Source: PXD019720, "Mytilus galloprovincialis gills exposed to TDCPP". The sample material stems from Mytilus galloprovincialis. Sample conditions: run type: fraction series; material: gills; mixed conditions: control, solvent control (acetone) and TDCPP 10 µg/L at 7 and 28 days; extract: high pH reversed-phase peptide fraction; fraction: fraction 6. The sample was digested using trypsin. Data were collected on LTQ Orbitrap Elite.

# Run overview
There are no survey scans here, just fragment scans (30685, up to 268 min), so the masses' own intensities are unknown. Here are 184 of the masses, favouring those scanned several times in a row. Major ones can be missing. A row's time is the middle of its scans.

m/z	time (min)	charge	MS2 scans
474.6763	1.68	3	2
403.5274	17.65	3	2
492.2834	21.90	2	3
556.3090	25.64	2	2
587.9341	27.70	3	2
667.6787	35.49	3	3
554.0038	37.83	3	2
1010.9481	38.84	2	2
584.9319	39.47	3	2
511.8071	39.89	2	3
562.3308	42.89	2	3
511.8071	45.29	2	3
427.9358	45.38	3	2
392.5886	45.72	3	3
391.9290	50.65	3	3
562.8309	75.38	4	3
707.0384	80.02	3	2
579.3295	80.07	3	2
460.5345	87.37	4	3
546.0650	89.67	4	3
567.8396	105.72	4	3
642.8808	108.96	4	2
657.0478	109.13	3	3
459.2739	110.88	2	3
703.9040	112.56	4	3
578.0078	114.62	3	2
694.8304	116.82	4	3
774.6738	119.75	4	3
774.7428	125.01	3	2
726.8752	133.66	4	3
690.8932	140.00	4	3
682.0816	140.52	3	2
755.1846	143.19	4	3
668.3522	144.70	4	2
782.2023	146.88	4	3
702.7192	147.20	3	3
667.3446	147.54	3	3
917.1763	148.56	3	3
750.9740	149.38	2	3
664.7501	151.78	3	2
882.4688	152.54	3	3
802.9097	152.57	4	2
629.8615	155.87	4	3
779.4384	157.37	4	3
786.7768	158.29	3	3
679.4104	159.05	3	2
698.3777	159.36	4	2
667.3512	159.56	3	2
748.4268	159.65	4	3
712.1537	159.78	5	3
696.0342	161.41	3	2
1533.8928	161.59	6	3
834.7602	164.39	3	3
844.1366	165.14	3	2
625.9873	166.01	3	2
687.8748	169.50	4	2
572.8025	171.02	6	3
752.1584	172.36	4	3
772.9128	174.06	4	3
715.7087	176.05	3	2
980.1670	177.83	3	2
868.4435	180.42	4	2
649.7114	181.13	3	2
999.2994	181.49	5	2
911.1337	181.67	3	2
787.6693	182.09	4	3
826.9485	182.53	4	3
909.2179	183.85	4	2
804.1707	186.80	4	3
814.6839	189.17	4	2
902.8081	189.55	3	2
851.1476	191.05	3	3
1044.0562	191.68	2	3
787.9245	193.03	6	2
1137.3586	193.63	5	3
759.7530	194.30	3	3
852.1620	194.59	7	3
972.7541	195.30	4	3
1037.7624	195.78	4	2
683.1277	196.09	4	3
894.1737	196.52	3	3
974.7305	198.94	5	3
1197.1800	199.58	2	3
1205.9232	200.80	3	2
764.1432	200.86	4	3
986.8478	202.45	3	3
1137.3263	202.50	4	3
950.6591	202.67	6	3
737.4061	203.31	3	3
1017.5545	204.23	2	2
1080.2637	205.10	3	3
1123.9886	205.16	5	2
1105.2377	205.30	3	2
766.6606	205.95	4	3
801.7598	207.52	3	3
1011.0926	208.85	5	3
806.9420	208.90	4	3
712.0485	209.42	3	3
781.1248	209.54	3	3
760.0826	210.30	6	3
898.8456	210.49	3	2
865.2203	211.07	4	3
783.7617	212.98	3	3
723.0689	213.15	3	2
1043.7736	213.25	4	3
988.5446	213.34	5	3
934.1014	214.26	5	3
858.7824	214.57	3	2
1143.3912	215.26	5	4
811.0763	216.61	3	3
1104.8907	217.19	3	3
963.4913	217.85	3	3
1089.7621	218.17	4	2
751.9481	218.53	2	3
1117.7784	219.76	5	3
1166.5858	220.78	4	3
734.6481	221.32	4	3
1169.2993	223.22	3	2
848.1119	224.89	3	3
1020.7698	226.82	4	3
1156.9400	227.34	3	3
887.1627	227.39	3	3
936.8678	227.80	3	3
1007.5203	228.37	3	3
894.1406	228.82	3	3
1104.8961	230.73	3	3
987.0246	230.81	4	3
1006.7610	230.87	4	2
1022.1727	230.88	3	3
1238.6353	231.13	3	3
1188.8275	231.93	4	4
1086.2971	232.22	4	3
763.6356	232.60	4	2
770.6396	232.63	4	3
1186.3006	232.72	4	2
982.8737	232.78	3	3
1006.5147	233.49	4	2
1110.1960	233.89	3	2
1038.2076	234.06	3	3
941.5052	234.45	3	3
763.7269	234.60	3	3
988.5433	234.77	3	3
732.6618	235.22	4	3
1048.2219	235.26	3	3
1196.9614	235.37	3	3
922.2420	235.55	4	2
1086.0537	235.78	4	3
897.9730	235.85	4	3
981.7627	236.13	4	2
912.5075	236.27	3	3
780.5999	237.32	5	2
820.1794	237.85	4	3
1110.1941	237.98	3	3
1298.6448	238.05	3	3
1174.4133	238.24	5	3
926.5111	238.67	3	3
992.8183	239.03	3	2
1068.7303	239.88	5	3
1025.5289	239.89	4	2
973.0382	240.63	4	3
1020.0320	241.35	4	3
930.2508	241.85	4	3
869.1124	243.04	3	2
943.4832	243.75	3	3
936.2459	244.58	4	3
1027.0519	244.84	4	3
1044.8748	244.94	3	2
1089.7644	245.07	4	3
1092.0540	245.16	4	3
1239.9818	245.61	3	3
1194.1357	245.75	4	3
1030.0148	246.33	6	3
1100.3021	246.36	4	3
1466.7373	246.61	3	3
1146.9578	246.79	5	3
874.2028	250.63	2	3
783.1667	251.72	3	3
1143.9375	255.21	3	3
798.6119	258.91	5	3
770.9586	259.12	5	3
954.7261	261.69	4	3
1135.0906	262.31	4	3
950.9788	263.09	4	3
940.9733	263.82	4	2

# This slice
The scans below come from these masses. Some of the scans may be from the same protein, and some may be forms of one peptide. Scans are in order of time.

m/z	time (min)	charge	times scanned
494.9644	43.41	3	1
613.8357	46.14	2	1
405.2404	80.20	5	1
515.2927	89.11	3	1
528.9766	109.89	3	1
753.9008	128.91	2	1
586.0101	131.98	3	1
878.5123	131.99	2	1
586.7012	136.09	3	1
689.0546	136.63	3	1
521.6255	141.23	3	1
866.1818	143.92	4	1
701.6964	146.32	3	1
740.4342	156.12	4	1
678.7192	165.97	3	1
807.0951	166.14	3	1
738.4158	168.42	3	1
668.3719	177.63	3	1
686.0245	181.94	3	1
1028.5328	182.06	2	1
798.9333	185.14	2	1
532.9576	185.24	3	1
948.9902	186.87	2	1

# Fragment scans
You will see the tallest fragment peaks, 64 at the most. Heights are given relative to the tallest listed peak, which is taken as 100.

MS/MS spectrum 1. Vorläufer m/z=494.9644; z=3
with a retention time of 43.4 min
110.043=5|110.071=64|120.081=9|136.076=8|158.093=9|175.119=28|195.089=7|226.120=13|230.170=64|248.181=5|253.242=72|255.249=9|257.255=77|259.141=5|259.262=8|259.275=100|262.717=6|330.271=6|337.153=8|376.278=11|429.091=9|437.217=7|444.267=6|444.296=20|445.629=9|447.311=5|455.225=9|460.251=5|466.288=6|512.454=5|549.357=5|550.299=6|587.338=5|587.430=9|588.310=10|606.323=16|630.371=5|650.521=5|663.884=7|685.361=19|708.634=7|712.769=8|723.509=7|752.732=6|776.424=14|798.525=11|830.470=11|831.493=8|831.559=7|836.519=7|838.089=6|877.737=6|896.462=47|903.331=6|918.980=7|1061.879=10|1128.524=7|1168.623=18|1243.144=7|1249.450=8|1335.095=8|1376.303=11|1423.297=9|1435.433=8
Peak assignments: y1 = 175.119; y4 = 460.251; y5 = 588.310; y6 = 685.361; y8 = 896.462; b1 = 587.430; b3 = 798.525; y1-NH3 = 158.093; whole tag = 230.170
Peptide candidates:
1. (tmt)-K(tmt)PNPQGVER - 0.90

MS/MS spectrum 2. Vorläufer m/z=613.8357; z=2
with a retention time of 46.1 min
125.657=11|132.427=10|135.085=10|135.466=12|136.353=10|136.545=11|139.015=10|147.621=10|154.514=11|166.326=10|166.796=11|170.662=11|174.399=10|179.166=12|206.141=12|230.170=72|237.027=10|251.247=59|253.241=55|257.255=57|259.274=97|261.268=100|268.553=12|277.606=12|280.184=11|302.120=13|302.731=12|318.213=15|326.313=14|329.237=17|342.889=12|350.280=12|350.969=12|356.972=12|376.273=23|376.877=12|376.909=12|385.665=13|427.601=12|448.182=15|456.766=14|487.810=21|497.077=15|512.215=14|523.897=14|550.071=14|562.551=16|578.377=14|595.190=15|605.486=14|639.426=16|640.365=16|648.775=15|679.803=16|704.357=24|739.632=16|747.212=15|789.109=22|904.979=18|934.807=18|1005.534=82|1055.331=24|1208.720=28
Peak assignments: no ion series assigned
Peptide candidates: no confident match

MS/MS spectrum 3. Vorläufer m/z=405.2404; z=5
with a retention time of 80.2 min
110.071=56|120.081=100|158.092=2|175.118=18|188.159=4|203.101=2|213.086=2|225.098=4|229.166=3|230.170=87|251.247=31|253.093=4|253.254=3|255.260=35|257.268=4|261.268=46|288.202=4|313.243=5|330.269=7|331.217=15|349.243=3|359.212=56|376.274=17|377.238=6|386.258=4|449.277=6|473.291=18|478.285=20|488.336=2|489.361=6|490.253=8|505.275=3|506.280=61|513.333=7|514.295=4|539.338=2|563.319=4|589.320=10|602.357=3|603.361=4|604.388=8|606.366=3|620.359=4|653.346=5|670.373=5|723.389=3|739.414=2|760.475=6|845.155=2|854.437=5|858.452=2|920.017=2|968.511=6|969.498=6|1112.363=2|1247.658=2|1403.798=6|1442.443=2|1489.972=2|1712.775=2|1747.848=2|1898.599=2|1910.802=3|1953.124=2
Peak assignments: y1 = 175.118; y2 = 288.202; y5 2+ = 449.277; b1 = 359.212; b2 = 506.280; b3 = 653.346; b5 2+ = 563.319; y1-NH3 = 158.092; a1 = 331.217; a2 = 478.285; DH-CO internal = 225.098; DH internal = 253.093; K(tmt)D internal = 473.291; FK(tmt)D internal = 620.359; immonium H = 110.071; immonium F = 120.081; whole tag = 230.170
Peptide candidates:
1. (tmt)-EFFK(tmt)DHDK(tmt)LR - 0.99

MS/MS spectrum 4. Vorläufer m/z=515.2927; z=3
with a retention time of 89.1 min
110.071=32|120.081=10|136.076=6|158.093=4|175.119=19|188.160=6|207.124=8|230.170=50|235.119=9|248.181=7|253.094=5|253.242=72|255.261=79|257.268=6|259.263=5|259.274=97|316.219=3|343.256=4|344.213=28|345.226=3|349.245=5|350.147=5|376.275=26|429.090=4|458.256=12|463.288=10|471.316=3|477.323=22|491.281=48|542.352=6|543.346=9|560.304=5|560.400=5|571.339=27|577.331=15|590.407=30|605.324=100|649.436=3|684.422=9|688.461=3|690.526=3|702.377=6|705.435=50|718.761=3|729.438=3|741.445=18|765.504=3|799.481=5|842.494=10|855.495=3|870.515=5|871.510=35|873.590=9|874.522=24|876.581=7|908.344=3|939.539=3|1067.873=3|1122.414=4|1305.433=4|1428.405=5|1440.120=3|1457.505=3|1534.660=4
Peak assignments: y1 = 376.275; y2 = 477.323; y3 = 590.407; y4 = 705.435; y5 = 842.494; y6 = 939.539; b1 = 344.213; b2 = 491.281; b3 = 605.324; b4 = 702.377; a1 = 316.219; a2 = 463.288; a3 = 577.331; PHD internal = 350.147; immonium H = 110.071; immonium F = 120.081; whole tag = 230.170
Peptide candidates:
1. (tmt)-NFNPHDLTK(tmt) - 0.99

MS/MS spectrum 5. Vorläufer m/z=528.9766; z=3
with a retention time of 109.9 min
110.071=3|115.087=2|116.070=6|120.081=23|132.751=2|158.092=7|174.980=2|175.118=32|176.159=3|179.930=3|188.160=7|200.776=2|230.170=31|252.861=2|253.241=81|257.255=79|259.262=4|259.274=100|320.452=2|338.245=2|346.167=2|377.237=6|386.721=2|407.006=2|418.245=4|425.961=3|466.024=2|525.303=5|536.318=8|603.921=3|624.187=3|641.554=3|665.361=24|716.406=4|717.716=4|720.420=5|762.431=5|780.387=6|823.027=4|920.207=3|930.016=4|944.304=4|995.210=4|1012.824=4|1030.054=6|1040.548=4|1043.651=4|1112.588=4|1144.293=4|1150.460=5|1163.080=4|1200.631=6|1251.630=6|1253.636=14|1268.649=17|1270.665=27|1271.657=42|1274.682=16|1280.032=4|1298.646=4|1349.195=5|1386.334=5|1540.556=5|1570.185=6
Peak assignments: y1 = 175.118; y4 = 536.318; y5 = 665.361; y6 = 780.387; b1 = 377.237; b5 2+ = 525.303; y1-NH3 = 158.092; y3-NH3 = 418.245; immonium F = 120.081; whole tag = 230.170
Peptide candidates:
1. (tmt)-FAK(tmt)DETFLR - 0.99

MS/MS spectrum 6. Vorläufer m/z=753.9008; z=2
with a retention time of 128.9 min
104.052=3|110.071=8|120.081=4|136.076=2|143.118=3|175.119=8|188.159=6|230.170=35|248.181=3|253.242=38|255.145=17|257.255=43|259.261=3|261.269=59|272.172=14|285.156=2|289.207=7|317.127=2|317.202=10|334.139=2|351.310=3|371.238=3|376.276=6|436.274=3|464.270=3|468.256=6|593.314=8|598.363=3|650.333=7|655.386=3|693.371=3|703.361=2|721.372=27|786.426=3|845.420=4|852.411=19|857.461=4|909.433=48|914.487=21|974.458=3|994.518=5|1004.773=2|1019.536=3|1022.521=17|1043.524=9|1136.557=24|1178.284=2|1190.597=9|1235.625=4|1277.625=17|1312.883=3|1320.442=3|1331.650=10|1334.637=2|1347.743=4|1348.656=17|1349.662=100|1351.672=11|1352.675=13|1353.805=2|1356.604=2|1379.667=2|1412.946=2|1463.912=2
Peak assignments: y1 = 175.119; y2 = 272.172; y3 = 371.238; y5 = 598.363; y6 = 655.386; y7 = 786.426; y8 = 857.461; y9 = 914.487; y10 = 1043.524; y11 = 1190.597; b1 = 317.202; b2 = 464.270; b3 = 593.314; b4 = 650.333; b5 = 721.372; b6 = 852.411; b7 = 909.433; b8 = 1022.521; b9 = 1136.557; b10 = 1235.625; y2-NH3 = 255.145; y4-NH3 = 468.256; b5-H2O = 703.361; a1 = 289.207; a2 = 436.274; a5 = 693.371; a8 = 994.518; GIN internal = 285.156; GAMG internal = 317.127; FEG internal = 334.139; immonium M = 104.052; immonium F = 120.081; whole tag = 230.170
Peptide candidates:
1. (tmt)-SFEGAMGINVPR - 0.99

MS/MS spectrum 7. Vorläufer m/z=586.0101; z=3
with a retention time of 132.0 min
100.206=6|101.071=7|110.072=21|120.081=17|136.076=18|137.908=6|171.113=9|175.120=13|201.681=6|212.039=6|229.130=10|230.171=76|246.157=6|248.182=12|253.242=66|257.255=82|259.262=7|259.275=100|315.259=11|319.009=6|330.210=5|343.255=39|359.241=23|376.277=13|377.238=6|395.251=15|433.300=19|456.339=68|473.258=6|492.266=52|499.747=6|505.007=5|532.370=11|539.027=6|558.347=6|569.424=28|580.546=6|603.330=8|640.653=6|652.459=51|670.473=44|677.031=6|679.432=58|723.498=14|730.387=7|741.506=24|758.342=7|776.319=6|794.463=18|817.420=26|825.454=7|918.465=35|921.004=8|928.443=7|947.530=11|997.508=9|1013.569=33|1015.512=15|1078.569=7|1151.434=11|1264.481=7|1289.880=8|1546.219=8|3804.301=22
Peak assignments: y1 = 175.120; y2 = 246.157; y3 = 359.241; y6 = 730.387; y7 = 817.420; y8 = 918.465; y9 = 1015.512; b1 = 343.255; b2 = 456.339; b3 = 569.424; b4 = 670.473; b5 = 741.506; y2-NH3 = 229.130; y9-H2O = 997.508; y9-NH3 2+ = 499.747; b4-H2O = 652.459; b5-H2O = 723.498; a1 = 315.259; immonium Q = 101.071; whole tag = 230.171
Peptide candidates:
1. (tmt)-LILTAPTSQQDLAR - 0.99

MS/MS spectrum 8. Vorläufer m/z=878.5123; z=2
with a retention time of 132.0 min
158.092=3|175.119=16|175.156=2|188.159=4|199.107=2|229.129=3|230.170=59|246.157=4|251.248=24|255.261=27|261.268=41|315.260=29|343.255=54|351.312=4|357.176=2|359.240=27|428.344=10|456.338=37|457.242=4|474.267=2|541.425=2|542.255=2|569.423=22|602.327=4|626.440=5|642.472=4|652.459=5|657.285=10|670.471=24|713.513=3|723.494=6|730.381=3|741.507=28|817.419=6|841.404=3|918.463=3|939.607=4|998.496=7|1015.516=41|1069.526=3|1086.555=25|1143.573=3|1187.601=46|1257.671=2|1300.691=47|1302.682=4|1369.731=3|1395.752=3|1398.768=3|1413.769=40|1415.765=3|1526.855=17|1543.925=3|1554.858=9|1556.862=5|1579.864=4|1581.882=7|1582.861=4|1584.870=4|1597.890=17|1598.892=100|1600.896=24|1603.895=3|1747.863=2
The same neutral mass as scan 7, at another charge and at about the same time. Recurring here: scan 7's b5, y1, y2, y3, y6, y7, y8 and y9.
Peak assignments: y1 = 175.119; y2 = 246.157; y3 = 359.240; y4 = 474.267; y5 = 602.327; y6 = 730.381; y7 = 817.419; y8 = 918.463; y9 = 1015.516; y10 = 1086.555; y11 = 1187.601; y12 = 1300.691; y13 = 1413.769; b1 = 343.255; b2 = 456.338; b3 = 569.423; b4 = 670.471; b5 = 741.507; b7 = 939.607; y1-NH3 = 158.092; y2-NH3 = 229.129; y4-NH3 = 457.242; y9-NH3 = 998.496; y10-NH3 = 1069.526; y13-H2O = 1395.752; b4-H2O = 652.459; b5-H2O = 723.494; a1 = 315.260; a2 = 428.344; a3 = 541.425; a4 = 642.472; a5 = 713.513; PT internal = 199.107; QDL internal = 357.176; PTSQQ internal = 542.255; PTSQQD internal = 657.285; whole tag = 230.170
Peptide candidates:
1. (tmt)-LILTAPTSQQDLAR - 0.99

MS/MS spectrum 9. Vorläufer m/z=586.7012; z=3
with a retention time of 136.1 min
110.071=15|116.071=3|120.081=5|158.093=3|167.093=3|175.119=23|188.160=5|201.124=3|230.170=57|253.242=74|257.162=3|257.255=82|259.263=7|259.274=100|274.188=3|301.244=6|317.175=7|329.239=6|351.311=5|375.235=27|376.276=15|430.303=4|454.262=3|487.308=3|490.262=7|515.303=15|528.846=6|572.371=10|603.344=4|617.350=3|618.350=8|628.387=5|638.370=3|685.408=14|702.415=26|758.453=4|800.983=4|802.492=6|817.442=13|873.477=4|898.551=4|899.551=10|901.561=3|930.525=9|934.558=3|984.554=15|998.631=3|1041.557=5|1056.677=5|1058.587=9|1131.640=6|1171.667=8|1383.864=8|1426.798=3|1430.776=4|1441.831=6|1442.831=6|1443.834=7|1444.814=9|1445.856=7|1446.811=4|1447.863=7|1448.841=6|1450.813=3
Peak assignments: y1 = 175.119; y2 = 274.188; y3 = 375.235; y4 = 490.262; y5 = 603.344; y6 = 702.415; y7 = 817.442; y8 = 930.525; y9 = 1058.587; y10 = 1171.667; b5 = 1056.677; b5 2+ = 528.846; b8 = 1383.864; y1-NH3 = 158.093; y2-NH3 = 257.162; y9-NH3 = 1041.557; whole tag = 230.170
Peptide candidates:
1. (tmt)-K(tmt)LQLDVLDTVR - 0.99
Probably co-isolated: (tmt)-VADIGLADWGRK(tmt)/3 at m/z 587.01, with y1 = 376.276; b3 = 515.303; b4 = 628.387; b5 = 685.408; b8 = 984.554; y8 = 1131.640

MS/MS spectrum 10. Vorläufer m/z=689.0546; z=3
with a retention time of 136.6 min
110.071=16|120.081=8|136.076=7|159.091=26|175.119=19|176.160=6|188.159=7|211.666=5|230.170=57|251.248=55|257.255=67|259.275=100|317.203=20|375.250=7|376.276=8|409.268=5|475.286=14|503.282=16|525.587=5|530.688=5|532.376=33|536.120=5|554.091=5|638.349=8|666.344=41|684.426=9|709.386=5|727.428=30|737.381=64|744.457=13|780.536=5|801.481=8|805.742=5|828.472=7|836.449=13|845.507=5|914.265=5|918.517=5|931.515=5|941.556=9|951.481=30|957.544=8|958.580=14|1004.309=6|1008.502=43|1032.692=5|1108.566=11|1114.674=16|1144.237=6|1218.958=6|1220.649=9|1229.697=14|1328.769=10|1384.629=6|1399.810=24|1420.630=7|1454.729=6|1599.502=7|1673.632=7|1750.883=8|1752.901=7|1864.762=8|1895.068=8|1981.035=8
Peak assignments: y1 = 175.119; y2 = 532.376; y4 = 744.457; y5 = 845.507; y6 = 958.580; y8 = 1114.674; y9 = 1229.697; y10 = 1328.769; y11 = 1399.810; b1 = 317.203; b2 = 503.282; b3 = 666.344; b4 = 737.381; b5 = 836.449; b6 = 951.481; b7 = 1008.502; b9 = 1220.649; y4-NH3 = 727.428; y5-NH3 = 828.472; y6-NH3 = 941.556; a2 = 475.286; a3 = 638.349; a4 = 709.386; immonium Y = 136.076; immonium W = 159.091; whole tag = 230.170
Peptide candidates:
1. (tmt)-SWYAVDGVLTPDK(tmt)R - 0.99

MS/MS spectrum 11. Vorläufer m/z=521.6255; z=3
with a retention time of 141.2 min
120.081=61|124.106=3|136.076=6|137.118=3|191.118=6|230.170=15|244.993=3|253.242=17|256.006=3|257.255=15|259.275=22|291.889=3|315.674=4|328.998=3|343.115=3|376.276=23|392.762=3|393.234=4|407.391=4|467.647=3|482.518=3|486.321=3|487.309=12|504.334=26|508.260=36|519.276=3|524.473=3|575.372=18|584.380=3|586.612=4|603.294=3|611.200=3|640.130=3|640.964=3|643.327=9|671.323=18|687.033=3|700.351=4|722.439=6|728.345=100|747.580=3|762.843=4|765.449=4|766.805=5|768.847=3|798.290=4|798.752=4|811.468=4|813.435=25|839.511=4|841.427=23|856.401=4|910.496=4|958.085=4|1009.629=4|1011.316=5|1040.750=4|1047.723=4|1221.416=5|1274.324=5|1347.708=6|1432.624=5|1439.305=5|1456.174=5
Peak assignments: y1 = 376.276; y2 = 504.334; y3 = 575.372; y4 = 722.439; b1 = 393.234; b2 = 508.260; b3 = 671.323; b4 = 728.345; b5 = 841.427; y2-H2O = 486.321; y2-NH3 = 487.309; a3 = 643.327; a4 = 700.351; a5 = 813.435; immonium F = 120.081; immonium Y = 136.076; whole tag = 230.170
Peptide candidates:
1. (tmt)-YDYGIFAQK(tmt) - 0.99

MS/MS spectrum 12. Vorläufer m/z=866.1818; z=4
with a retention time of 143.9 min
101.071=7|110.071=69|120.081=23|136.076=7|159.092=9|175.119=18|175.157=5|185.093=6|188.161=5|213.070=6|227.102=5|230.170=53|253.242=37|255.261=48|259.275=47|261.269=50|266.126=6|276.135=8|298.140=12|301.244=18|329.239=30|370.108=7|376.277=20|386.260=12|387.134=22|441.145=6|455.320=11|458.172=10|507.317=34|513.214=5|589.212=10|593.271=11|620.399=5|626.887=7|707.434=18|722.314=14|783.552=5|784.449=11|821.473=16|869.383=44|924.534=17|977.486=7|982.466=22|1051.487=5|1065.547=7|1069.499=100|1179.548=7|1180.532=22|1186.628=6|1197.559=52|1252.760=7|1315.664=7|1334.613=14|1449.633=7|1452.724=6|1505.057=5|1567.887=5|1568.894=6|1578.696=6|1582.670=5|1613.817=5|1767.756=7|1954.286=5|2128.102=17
Peak assignments: y1 = 175.119; y5 = 593.271; y6 = 722.314; y7 = 869.383; y8 = 982.466; y9 = 1069.499; y10 = 1197.559; y11 = 1334.613; y12 = 1449.633; y13 = 1578.696; b1 = 329.239; b3 = 783.552; b8 = 1252.760; b8 2+ = 626.887; b10 = 1567.887; b10 2+ = 784.449; b15 = 2128.102; y9-H2O = 1051.487; y10-H2O = 1179.548; y10-NH3 = 1180.532; a1 = 301.244; HQ internal = 266.126; PK(tmt) internal = 455.320; immonium Q = 101.071; immonium H = 110.071; immonium F = 120.081; immonium W = 159.092; whole tag = 230.170; b10 iso1 = 1568.894
Peptide candidates:
1. (tmt)-VPK(tmt)PGTVDWEQSTEDHQSIFEATMDR - 0.99

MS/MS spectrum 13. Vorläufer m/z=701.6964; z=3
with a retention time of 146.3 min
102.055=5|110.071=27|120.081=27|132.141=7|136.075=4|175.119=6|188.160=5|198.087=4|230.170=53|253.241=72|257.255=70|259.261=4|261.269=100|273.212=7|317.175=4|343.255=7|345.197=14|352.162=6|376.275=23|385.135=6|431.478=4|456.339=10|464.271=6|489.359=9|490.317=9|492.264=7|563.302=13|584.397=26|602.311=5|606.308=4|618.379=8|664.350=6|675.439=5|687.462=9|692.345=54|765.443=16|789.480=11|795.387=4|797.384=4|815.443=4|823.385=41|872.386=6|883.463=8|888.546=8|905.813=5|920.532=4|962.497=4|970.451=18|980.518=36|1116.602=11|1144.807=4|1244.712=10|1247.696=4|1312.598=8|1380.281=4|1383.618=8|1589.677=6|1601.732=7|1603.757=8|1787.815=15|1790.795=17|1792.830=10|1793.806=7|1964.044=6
Peak assignments: y1 = 376.275; y2 = 490.317; y3 = 618.379; y4 = 765.443; b1 = 345.197; b2 = 492.264; b3 = 563.302; b4 = 692.345; b5 = 823.385; b6 = 970.451; y7-NH3 = 1116.602; a2 = 464.271; a4 = 664.350; a5 = 795.387; immonium E = 102.055; immonium F = 120.081; whole tag = 230.170
Peptide candidates:
1. (tmt)-DFAEMFPDRFQNK(tmt) - 0.99

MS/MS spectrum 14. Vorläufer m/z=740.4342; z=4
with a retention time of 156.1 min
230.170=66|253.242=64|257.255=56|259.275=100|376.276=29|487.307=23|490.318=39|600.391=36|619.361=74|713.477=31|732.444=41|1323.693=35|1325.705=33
Peak assignments: y1 = 376.276; y2 = 490.318; y3 = 619.361; y4 = 732.444; b3 = 487.307; b4 = 600.391; b5 = 713.477; whole tag = 230.170
Peptide candidates:
1. (tmt)-GTVIIIANHGDRIDIPAGALLENK(tmt) - 0.90

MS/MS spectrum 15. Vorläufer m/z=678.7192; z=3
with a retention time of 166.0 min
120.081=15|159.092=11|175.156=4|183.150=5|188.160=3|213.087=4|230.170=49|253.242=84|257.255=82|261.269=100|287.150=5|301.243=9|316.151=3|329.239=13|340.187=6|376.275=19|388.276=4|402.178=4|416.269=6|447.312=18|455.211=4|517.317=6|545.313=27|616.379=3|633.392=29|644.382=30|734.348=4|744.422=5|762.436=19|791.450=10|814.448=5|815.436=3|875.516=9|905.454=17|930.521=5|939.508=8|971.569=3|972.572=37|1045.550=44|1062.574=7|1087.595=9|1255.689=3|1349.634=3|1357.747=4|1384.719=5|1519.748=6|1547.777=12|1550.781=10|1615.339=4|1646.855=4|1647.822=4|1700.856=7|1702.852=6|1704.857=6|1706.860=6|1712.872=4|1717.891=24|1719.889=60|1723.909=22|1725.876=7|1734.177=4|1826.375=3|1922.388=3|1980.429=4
Peak assignments: y1 = 376.275; y2 = 447.312; y3 = 633.392; y4 = 762.436; y5 = 875.516; y6 = 972.572; y7 = 1087.595; b1 = 329.239; b2 = 416.269; b3 = 545.313; b4 = 644.382; b5 = 791.450; b7 = 1062.574; y4-H2O = 744.422; b6-NH3 = 930.521; b7-NH3 = 1045.550; b9-NH3 = 1255.689; b10-NH3 = 1384.719; a1 = 301.243; a2 = 388.276; a3 = 517.317; SEV internal = 316.151; PLE internal = 340.187; DPLE internal = 455.211; immonium F = 120.081; immonium W = 159.092; whole tag = 230.170
Peptide candidates:
1. (tmt)-VSEVFRDPLEWAK(tmt) - 0.99

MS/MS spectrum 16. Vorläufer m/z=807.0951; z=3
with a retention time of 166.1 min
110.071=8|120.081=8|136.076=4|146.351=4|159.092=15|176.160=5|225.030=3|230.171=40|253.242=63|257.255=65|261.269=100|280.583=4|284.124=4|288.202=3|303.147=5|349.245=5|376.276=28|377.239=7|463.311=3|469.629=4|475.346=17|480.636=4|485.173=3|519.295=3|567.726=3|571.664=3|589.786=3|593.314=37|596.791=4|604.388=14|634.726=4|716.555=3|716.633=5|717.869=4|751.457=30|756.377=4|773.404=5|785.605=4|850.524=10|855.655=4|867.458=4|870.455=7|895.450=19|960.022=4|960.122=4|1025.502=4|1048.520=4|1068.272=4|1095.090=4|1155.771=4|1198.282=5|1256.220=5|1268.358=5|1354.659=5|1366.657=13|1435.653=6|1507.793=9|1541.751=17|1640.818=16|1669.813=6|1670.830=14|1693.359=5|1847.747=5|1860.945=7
Peak assignments: y1 = 376.276; y2 = 475.346; y3 = 604.388; y4 = 751.457; y5 = 850.524; y11 = 1507.793; b1 = 377.239; b3 = 593.314; b4 = 756.377; b5-NH3 = 895.450; b10-NH3 = 1366.657; a1 = 349.245; immonium F = 120.081; immonium Y = 136.076; immonium W = 159.092; whole tag = 230.171
Peptide candidates:
1. (tmt)-FTDYRPETGSWVFEVK(tmt) - 0.99

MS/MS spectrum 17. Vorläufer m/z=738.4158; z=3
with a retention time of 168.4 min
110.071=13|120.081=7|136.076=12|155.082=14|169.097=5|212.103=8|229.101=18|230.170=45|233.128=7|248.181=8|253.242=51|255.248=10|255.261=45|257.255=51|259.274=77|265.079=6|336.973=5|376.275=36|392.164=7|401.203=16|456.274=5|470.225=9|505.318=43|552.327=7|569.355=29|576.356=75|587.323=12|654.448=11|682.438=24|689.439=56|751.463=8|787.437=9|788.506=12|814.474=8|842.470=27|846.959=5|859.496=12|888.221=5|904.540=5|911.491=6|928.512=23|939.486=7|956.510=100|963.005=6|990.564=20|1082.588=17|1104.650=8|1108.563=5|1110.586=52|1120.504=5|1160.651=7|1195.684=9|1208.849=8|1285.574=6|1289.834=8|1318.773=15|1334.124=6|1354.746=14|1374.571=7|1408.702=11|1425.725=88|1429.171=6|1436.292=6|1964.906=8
Peak assignments: y1 = 376.275; y2 = 505.318; y3 = 576.356; y4 = 689.439; y5 = 788.506; y7 = 990.564; y8 2+ = 552.327; b3 = 456.274; b4 = 569.355; b5 = 682.438; b6 = 842.470; b7 = 956.510; b9 = 1110.586; b12 = 1425.725; y11-NH3 = 1354.746; b7-NH3 = 939.486; b12-NH3 = 1408.702; a5 = 654.448; a6 = 814.474; a7 = 928.512; a9 = 1082.588; PG internal = 155.082; NP internal = 212.103; PGLSD internal = 470.225; whole tag = 230.170
Peptide candidates:
1. RWLLLC(cam)NPGLSDVIAEK(tmt) - 0.99

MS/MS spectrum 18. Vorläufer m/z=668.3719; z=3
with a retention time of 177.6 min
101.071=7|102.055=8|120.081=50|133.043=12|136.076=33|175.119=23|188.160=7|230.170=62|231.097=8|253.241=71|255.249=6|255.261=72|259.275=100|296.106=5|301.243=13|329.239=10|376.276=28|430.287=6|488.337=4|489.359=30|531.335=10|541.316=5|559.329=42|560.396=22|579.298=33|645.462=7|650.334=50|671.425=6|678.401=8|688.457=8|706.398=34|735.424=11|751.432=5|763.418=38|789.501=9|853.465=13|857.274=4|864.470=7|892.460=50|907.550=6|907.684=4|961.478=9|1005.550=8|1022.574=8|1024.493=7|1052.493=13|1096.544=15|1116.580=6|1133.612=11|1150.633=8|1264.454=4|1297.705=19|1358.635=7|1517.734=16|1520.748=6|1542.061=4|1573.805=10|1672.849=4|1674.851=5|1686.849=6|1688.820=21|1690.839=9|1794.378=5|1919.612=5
Peak assignments: y1 = 175.119; y3 = 645.462; y5 = 907.550; y6 = 1022.574; y7 = 1150.633; y8 = 1297.705; y10 = 1573.805; y11 = 1674.851; b1 = 329.239; b2 = 430.287; b3 = 559.329; b4 = 706.398; b5 = 853.465; b7 = 1096.544; b9 = 1358.635; y6-NH3 = 1005.550; y7-NH3 = 1133.612; b3-H2O = 541.316; a1 = 301.243; a3 = 531.335; a4 = 678.401; immonium Q = 101.071; immonium E = 102.055; immonium F = 120.081; whole tag = 230.170
Peptide candidates:
1. (tmt)-VTEFFQDFDK(tmt)LR - 0.99
Probably co-isolated: (tmt)-FSDALEC(cam)YTQALK(tmt)/3 at m/z 668.69, with y1 = 376.276; y2 = 489.359; y3 = 560.396; b3 = 579.298; b4 = 650.334; y4 = 688.457; b5 = 763.418; y5 = 789.501; b6 = 892.460; b7 = 1052.493

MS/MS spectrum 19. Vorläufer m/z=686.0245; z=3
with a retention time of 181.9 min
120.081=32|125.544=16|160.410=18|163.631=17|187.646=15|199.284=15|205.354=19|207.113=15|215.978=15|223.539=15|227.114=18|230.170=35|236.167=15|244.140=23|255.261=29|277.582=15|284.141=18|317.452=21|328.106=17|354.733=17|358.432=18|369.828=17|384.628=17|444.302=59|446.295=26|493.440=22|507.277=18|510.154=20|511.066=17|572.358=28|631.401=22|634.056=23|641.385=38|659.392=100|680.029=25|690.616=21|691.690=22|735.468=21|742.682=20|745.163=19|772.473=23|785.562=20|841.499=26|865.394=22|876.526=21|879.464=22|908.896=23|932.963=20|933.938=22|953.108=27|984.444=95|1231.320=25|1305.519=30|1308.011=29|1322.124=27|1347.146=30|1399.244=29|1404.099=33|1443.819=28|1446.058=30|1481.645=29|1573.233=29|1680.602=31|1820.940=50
Peak assignments: y8 = 984.444; b2 = 444.302; b3 = 572.358; b4 = 659.392; b5 = 772.473; y2-H2O = 244.140; b4-H2O = 641.385; b6-H2O = 841.499; a4 = 631.401; immonium F = 120.081; whole tag = 230.170
Peptide candidates:
1. (tmt)-TLQSISNVSFEDLMSR - 0.90

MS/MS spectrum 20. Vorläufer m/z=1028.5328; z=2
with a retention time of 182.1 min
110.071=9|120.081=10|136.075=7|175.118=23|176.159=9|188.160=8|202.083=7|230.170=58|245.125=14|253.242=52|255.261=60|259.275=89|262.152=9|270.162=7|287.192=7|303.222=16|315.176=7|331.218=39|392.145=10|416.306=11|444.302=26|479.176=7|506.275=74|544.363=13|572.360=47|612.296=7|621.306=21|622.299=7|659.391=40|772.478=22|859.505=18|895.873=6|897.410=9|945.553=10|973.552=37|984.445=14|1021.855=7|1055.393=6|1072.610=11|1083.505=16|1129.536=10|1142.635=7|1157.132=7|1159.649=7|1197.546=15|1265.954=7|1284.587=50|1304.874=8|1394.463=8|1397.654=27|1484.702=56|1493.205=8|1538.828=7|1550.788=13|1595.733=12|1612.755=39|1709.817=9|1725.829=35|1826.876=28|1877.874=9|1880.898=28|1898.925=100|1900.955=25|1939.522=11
Same neutral mass as scan 19, at another charge and at about the same time. Recurring here: that scan's b2, b3, b4, b5 and y8.
Peak assignments: y1 = 175.118; y2 = 262.152; y4 = 506.275; y5 = 621.306; y7 = 897.410; y8 = 984.445; y9 = 1083.505; y10 = 1197.546; y11 = 1284.587; y12 = 1397.654; y13 = 1484.702; y14 = 1612.755; y15 = 1725.829; b1 = 331.218; b2 = 444.302; b3 = 572.360; b4 = 659.391; b5 = 772.478; b6 = 859.505; b7 = 973.552; b8 = 1072.610; b9 = 1159.649; b12 = 1550.788; y2-NH3 = 245.125; y14-NH3 = 1595.733; b9-NH3 = 1142.635; a1 = 303.222; a2 = 416.306; a3 = 544.363; a7 = 945.553; SN internal = 202.083; FED internal = 392.145; SFED internal = 479.176; immonium F = 120.081; whole tag = 230.170
Peptide candidates:
1. (tmt)-TLQSISNVSFEDLMSR - 0.99

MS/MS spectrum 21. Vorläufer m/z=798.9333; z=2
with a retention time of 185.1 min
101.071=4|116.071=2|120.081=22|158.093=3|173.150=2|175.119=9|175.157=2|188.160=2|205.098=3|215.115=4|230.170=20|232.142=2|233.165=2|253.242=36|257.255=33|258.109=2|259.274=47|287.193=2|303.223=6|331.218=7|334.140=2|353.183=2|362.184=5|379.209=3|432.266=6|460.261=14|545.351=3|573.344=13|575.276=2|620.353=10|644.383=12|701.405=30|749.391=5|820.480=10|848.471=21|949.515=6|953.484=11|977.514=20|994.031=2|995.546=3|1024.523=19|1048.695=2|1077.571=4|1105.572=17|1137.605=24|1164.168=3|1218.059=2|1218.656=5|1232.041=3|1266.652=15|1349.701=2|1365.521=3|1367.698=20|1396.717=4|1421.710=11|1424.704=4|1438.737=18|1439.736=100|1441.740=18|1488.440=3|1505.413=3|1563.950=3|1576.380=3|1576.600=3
Peak assignments: y1 = 175.119; y2 = 232.142; y3 = 379.209; y5 = 620.353; y6 = 749.391; y8 = 953.484; y9 = 1024.523; y10 = 1137.605; y11 = 1266.652; b1 = 331.218; b2 = 460.261; b3 = 573.344; b4 = 644.383; b5 = 701.405; b6 = 848.471; b7 = 977.514; b8 = 1105.572; b9 = 1218.656; y1-NH3 = 158.093; y2-NH3 = 215.115; y3-NH3 = 362.184; a1 = 303.223; a2 = 432.266; a3 = 545.351; a6 = 820.480; a7 = 949.515; a8 = 1077.571; GF internal = 205.098; EQ internal = 258.109; GFE internal = 334.140; immonium Q = 101.071; immonium F = 120.081; whole tag = 230.170
Peptide candidates:
1. (tmt)-TELAGFEQLFGR - 0.99

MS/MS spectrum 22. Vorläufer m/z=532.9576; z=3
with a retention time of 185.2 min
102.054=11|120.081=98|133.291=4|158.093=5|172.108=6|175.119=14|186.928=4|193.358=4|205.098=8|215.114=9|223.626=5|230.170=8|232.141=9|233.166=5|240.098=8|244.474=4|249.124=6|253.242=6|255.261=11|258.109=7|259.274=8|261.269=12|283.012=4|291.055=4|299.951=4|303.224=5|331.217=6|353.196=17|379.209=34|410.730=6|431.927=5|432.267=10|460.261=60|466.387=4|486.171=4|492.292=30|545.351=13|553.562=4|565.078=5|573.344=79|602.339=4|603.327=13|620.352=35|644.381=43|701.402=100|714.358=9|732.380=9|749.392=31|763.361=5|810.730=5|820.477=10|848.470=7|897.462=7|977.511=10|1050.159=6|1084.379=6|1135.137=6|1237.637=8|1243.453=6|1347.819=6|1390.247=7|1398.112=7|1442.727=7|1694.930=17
Same neutral mass as scan 21, at another charge and at about the same time. Shared peaks include scan 21's b5, b6, b7, y1, y2, y3, y5 and y6.
Peak assignments: y1 = 175.119; y2 = 232.141; y3 = 379.209; y4 = 492.292; y5 = 620.352; y6 = 749.392; b1 = 331.217; b2 = 460.261; b3 = 573.344; b4 = 644.381; b5 = 701.402; b6 = 848.470; b7 = 977.511; y1-NH3 = 158.093; y2-NH3 = 215.114; y5-NH3 = 603.327; a1 = 303.224; a2 = 432.267; a3 = 545.351; a6 = 820.477; GF internal = 205.098; EQ-H2O internal = 240.098; EQ internal = 258.109; immonium E = 102.054; immonium F = 120.081; whole tag = 230.170
Peptide candidates:
1. (tmt)-TELAGFEQLFGR - 0.99

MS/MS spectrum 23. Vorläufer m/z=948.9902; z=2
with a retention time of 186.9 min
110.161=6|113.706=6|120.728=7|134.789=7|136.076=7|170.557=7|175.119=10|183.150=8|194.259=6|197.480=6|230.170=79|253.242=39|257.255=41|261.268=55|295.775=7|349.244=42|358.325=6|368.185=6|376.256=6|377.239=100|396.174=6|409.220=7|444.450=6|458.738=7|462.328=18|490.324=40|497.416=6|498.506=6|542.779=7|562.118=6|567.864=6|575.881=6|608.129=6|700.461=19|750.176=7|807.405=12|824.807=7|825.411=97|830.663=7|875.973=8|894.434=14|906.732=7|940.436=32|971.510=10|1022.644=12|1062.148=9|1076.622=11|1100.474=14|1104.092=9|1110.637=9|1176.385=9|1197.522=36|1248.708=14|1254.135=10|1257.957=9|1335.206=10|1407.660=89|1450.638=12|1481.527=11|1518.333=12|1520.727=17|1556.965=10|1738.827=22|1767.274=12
Peak assignments: y1 = 175.119; y3 = 409.220; y7 = 825.411; y8 = 940.436; y9 = 1100.474; y10 = 1197.522; y12 = 1407.660; b1 = 377.239; b2 = 490.324; b4 = 700.461; y7-H2O = 807.405; a1 = 349.244; a2 = 462.328; whole tag = 230.170
Peptide candidates:
1. (tmt)-FIPLPC(cam)N(deam)SETVFSR - 0.99

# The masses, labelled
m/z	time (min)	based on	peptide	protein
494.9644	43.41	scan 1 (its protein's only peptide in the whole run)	(tmt)-K(tmt)PNPQGVER	Small ribosomal subunit protein mS31 (A0A8B6F5Q1) (rests on one peptide)
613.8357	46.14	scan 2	unlabelled	-
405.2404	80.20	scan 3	(tmt)-EFFK(tmt)DHDK(tmt)LR	Uncharacterized protein (A0A8B6EE40)
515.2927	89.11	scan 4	(tmt)-NFNPHDLTK(tmt)	Uncharacterized protein (A0A8B6EE40)
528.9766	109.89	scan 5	(tmt)-FAK(tmt)DETFLR	Alpha-1,4 glucan phosphorylase (A0A8B6CW94)
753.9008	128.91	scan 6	(tmt)-SFEGAMGINVPR	UTP--glucose-1-phosphate uridylyltransferase (A0A8B6ET33)
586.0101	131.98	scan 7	(tmt)-LILTAPTSQQDLAR	UTP--glucose-1-phosphate uridylyltransferase (A0A8B6ET33)
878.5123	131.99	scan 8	(tmt)-LILTAPTSQQDLAR	UTP--glucose-1-phosphate uridylyltransferase (A0A8B6ET33)
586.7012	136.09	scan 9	(tmt)-K(tmt)LQLDVLDTVR	protein-tyrosine-phosphatase (A0A8B6H169)
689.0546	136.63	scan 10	(tmt)-SWYAVDGVLTPDK(tmt)R	Citrate transport protein (A0A8B6GQ82)
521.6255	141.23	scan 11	(tmt)-YDYGIFAQK(tmt)	Alpha-1,4 glucan phosphorylase (A0A8B6CW94)
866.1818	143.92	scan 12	(tmt)-VPK(tmt)PGTVDWEQSTEDHQSIFEATMDR	Uncharacterized protein (A0A8B6EE40)
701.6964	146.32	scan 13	(tmt)-DFAEMFPDRFQNK(tmt)	Alpha-1,4 glucan phosphorylase (A0A8B6CW94)
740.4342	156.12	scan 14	(tmt)-GTVIIIANHGDRIDIPAGALLENK(tmt)	UTP--glucose-1-phosphate uridylyltransferase (A0A8B6ET33)
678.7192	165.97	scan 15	(tmt)-VSEVFRDPLEWAK(tmt)	Alpha-1,4 glucan phosphorylase (A0A8B6CW94)
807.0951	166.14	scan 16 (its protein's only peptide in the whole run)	(tmt)-FTDYRPETGSWVFEVK(tmt)	Nuclear pore complex protein Nup98-Nup96 (A0A8B6DUI3) (rests on one peptide)
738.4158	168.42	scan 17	RWLLLC(cam)NPGLSDVIAEK(tmt)	Alpha-1,4 glucan phosphorylase (A0A8B6CW94)
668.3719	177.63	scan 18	(tmt)-VTEFFQDFDK(tmt)LR	Uncharacterized protein (A0A8B6EE40)
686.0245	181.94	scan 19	(tmt)-TLQSISNVSFEDLMSR	Uncharacterized protein (A0A8B6EE40)
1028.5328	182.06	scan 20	(tmt)-TLQSISNVSFEDLMSR	Uncharacterized protein (A0A8B6EE40)
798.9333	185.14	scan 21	(tmt)-TELAGFEQLFGR	UTP--glucose-1-phosphate uridylyltransferase (A0A8B6ET33)
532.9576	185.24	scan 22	(tmt)-TELAGFEQLFGR	UTP--glucose-1-phosphate uridylyltransferase (A0A8B6ET33)
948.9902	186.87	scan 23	(tmt)-FIPLPC(cam)N(deam)SETVFSR	dihydropyrimidinase (A0A8B6H9E3)

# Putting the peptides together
- Scans 3, 4, 12, 18, 19 and 20: 5 peptides of Uncharacterized protein (MGAL_10B048345, A0A8B6EE40). These scans cover residues 219-230, 283-291, 453-462, 661-676 and 780-805 of its 1121 residues.
- Scans 5, 11, 13, 15 and 17: 5 peptides of Alpha-1,4 glucan phosphorylase (MGAL_10B047227, A0A8B6CW94). These scans cover residues 163-171, 472-484, 492-508, 526-534 and 789-801 of its 855 residues.
- Scans 6, 7, 8, 14, 21 and 22: 4 peptides of UTP--glucose-1-phosphate uridylyltransferase (MGAL_10B071031, A0A8B6ET33). These scans cover residues 54-79, 388-399 and 484-507 of its 518 residues.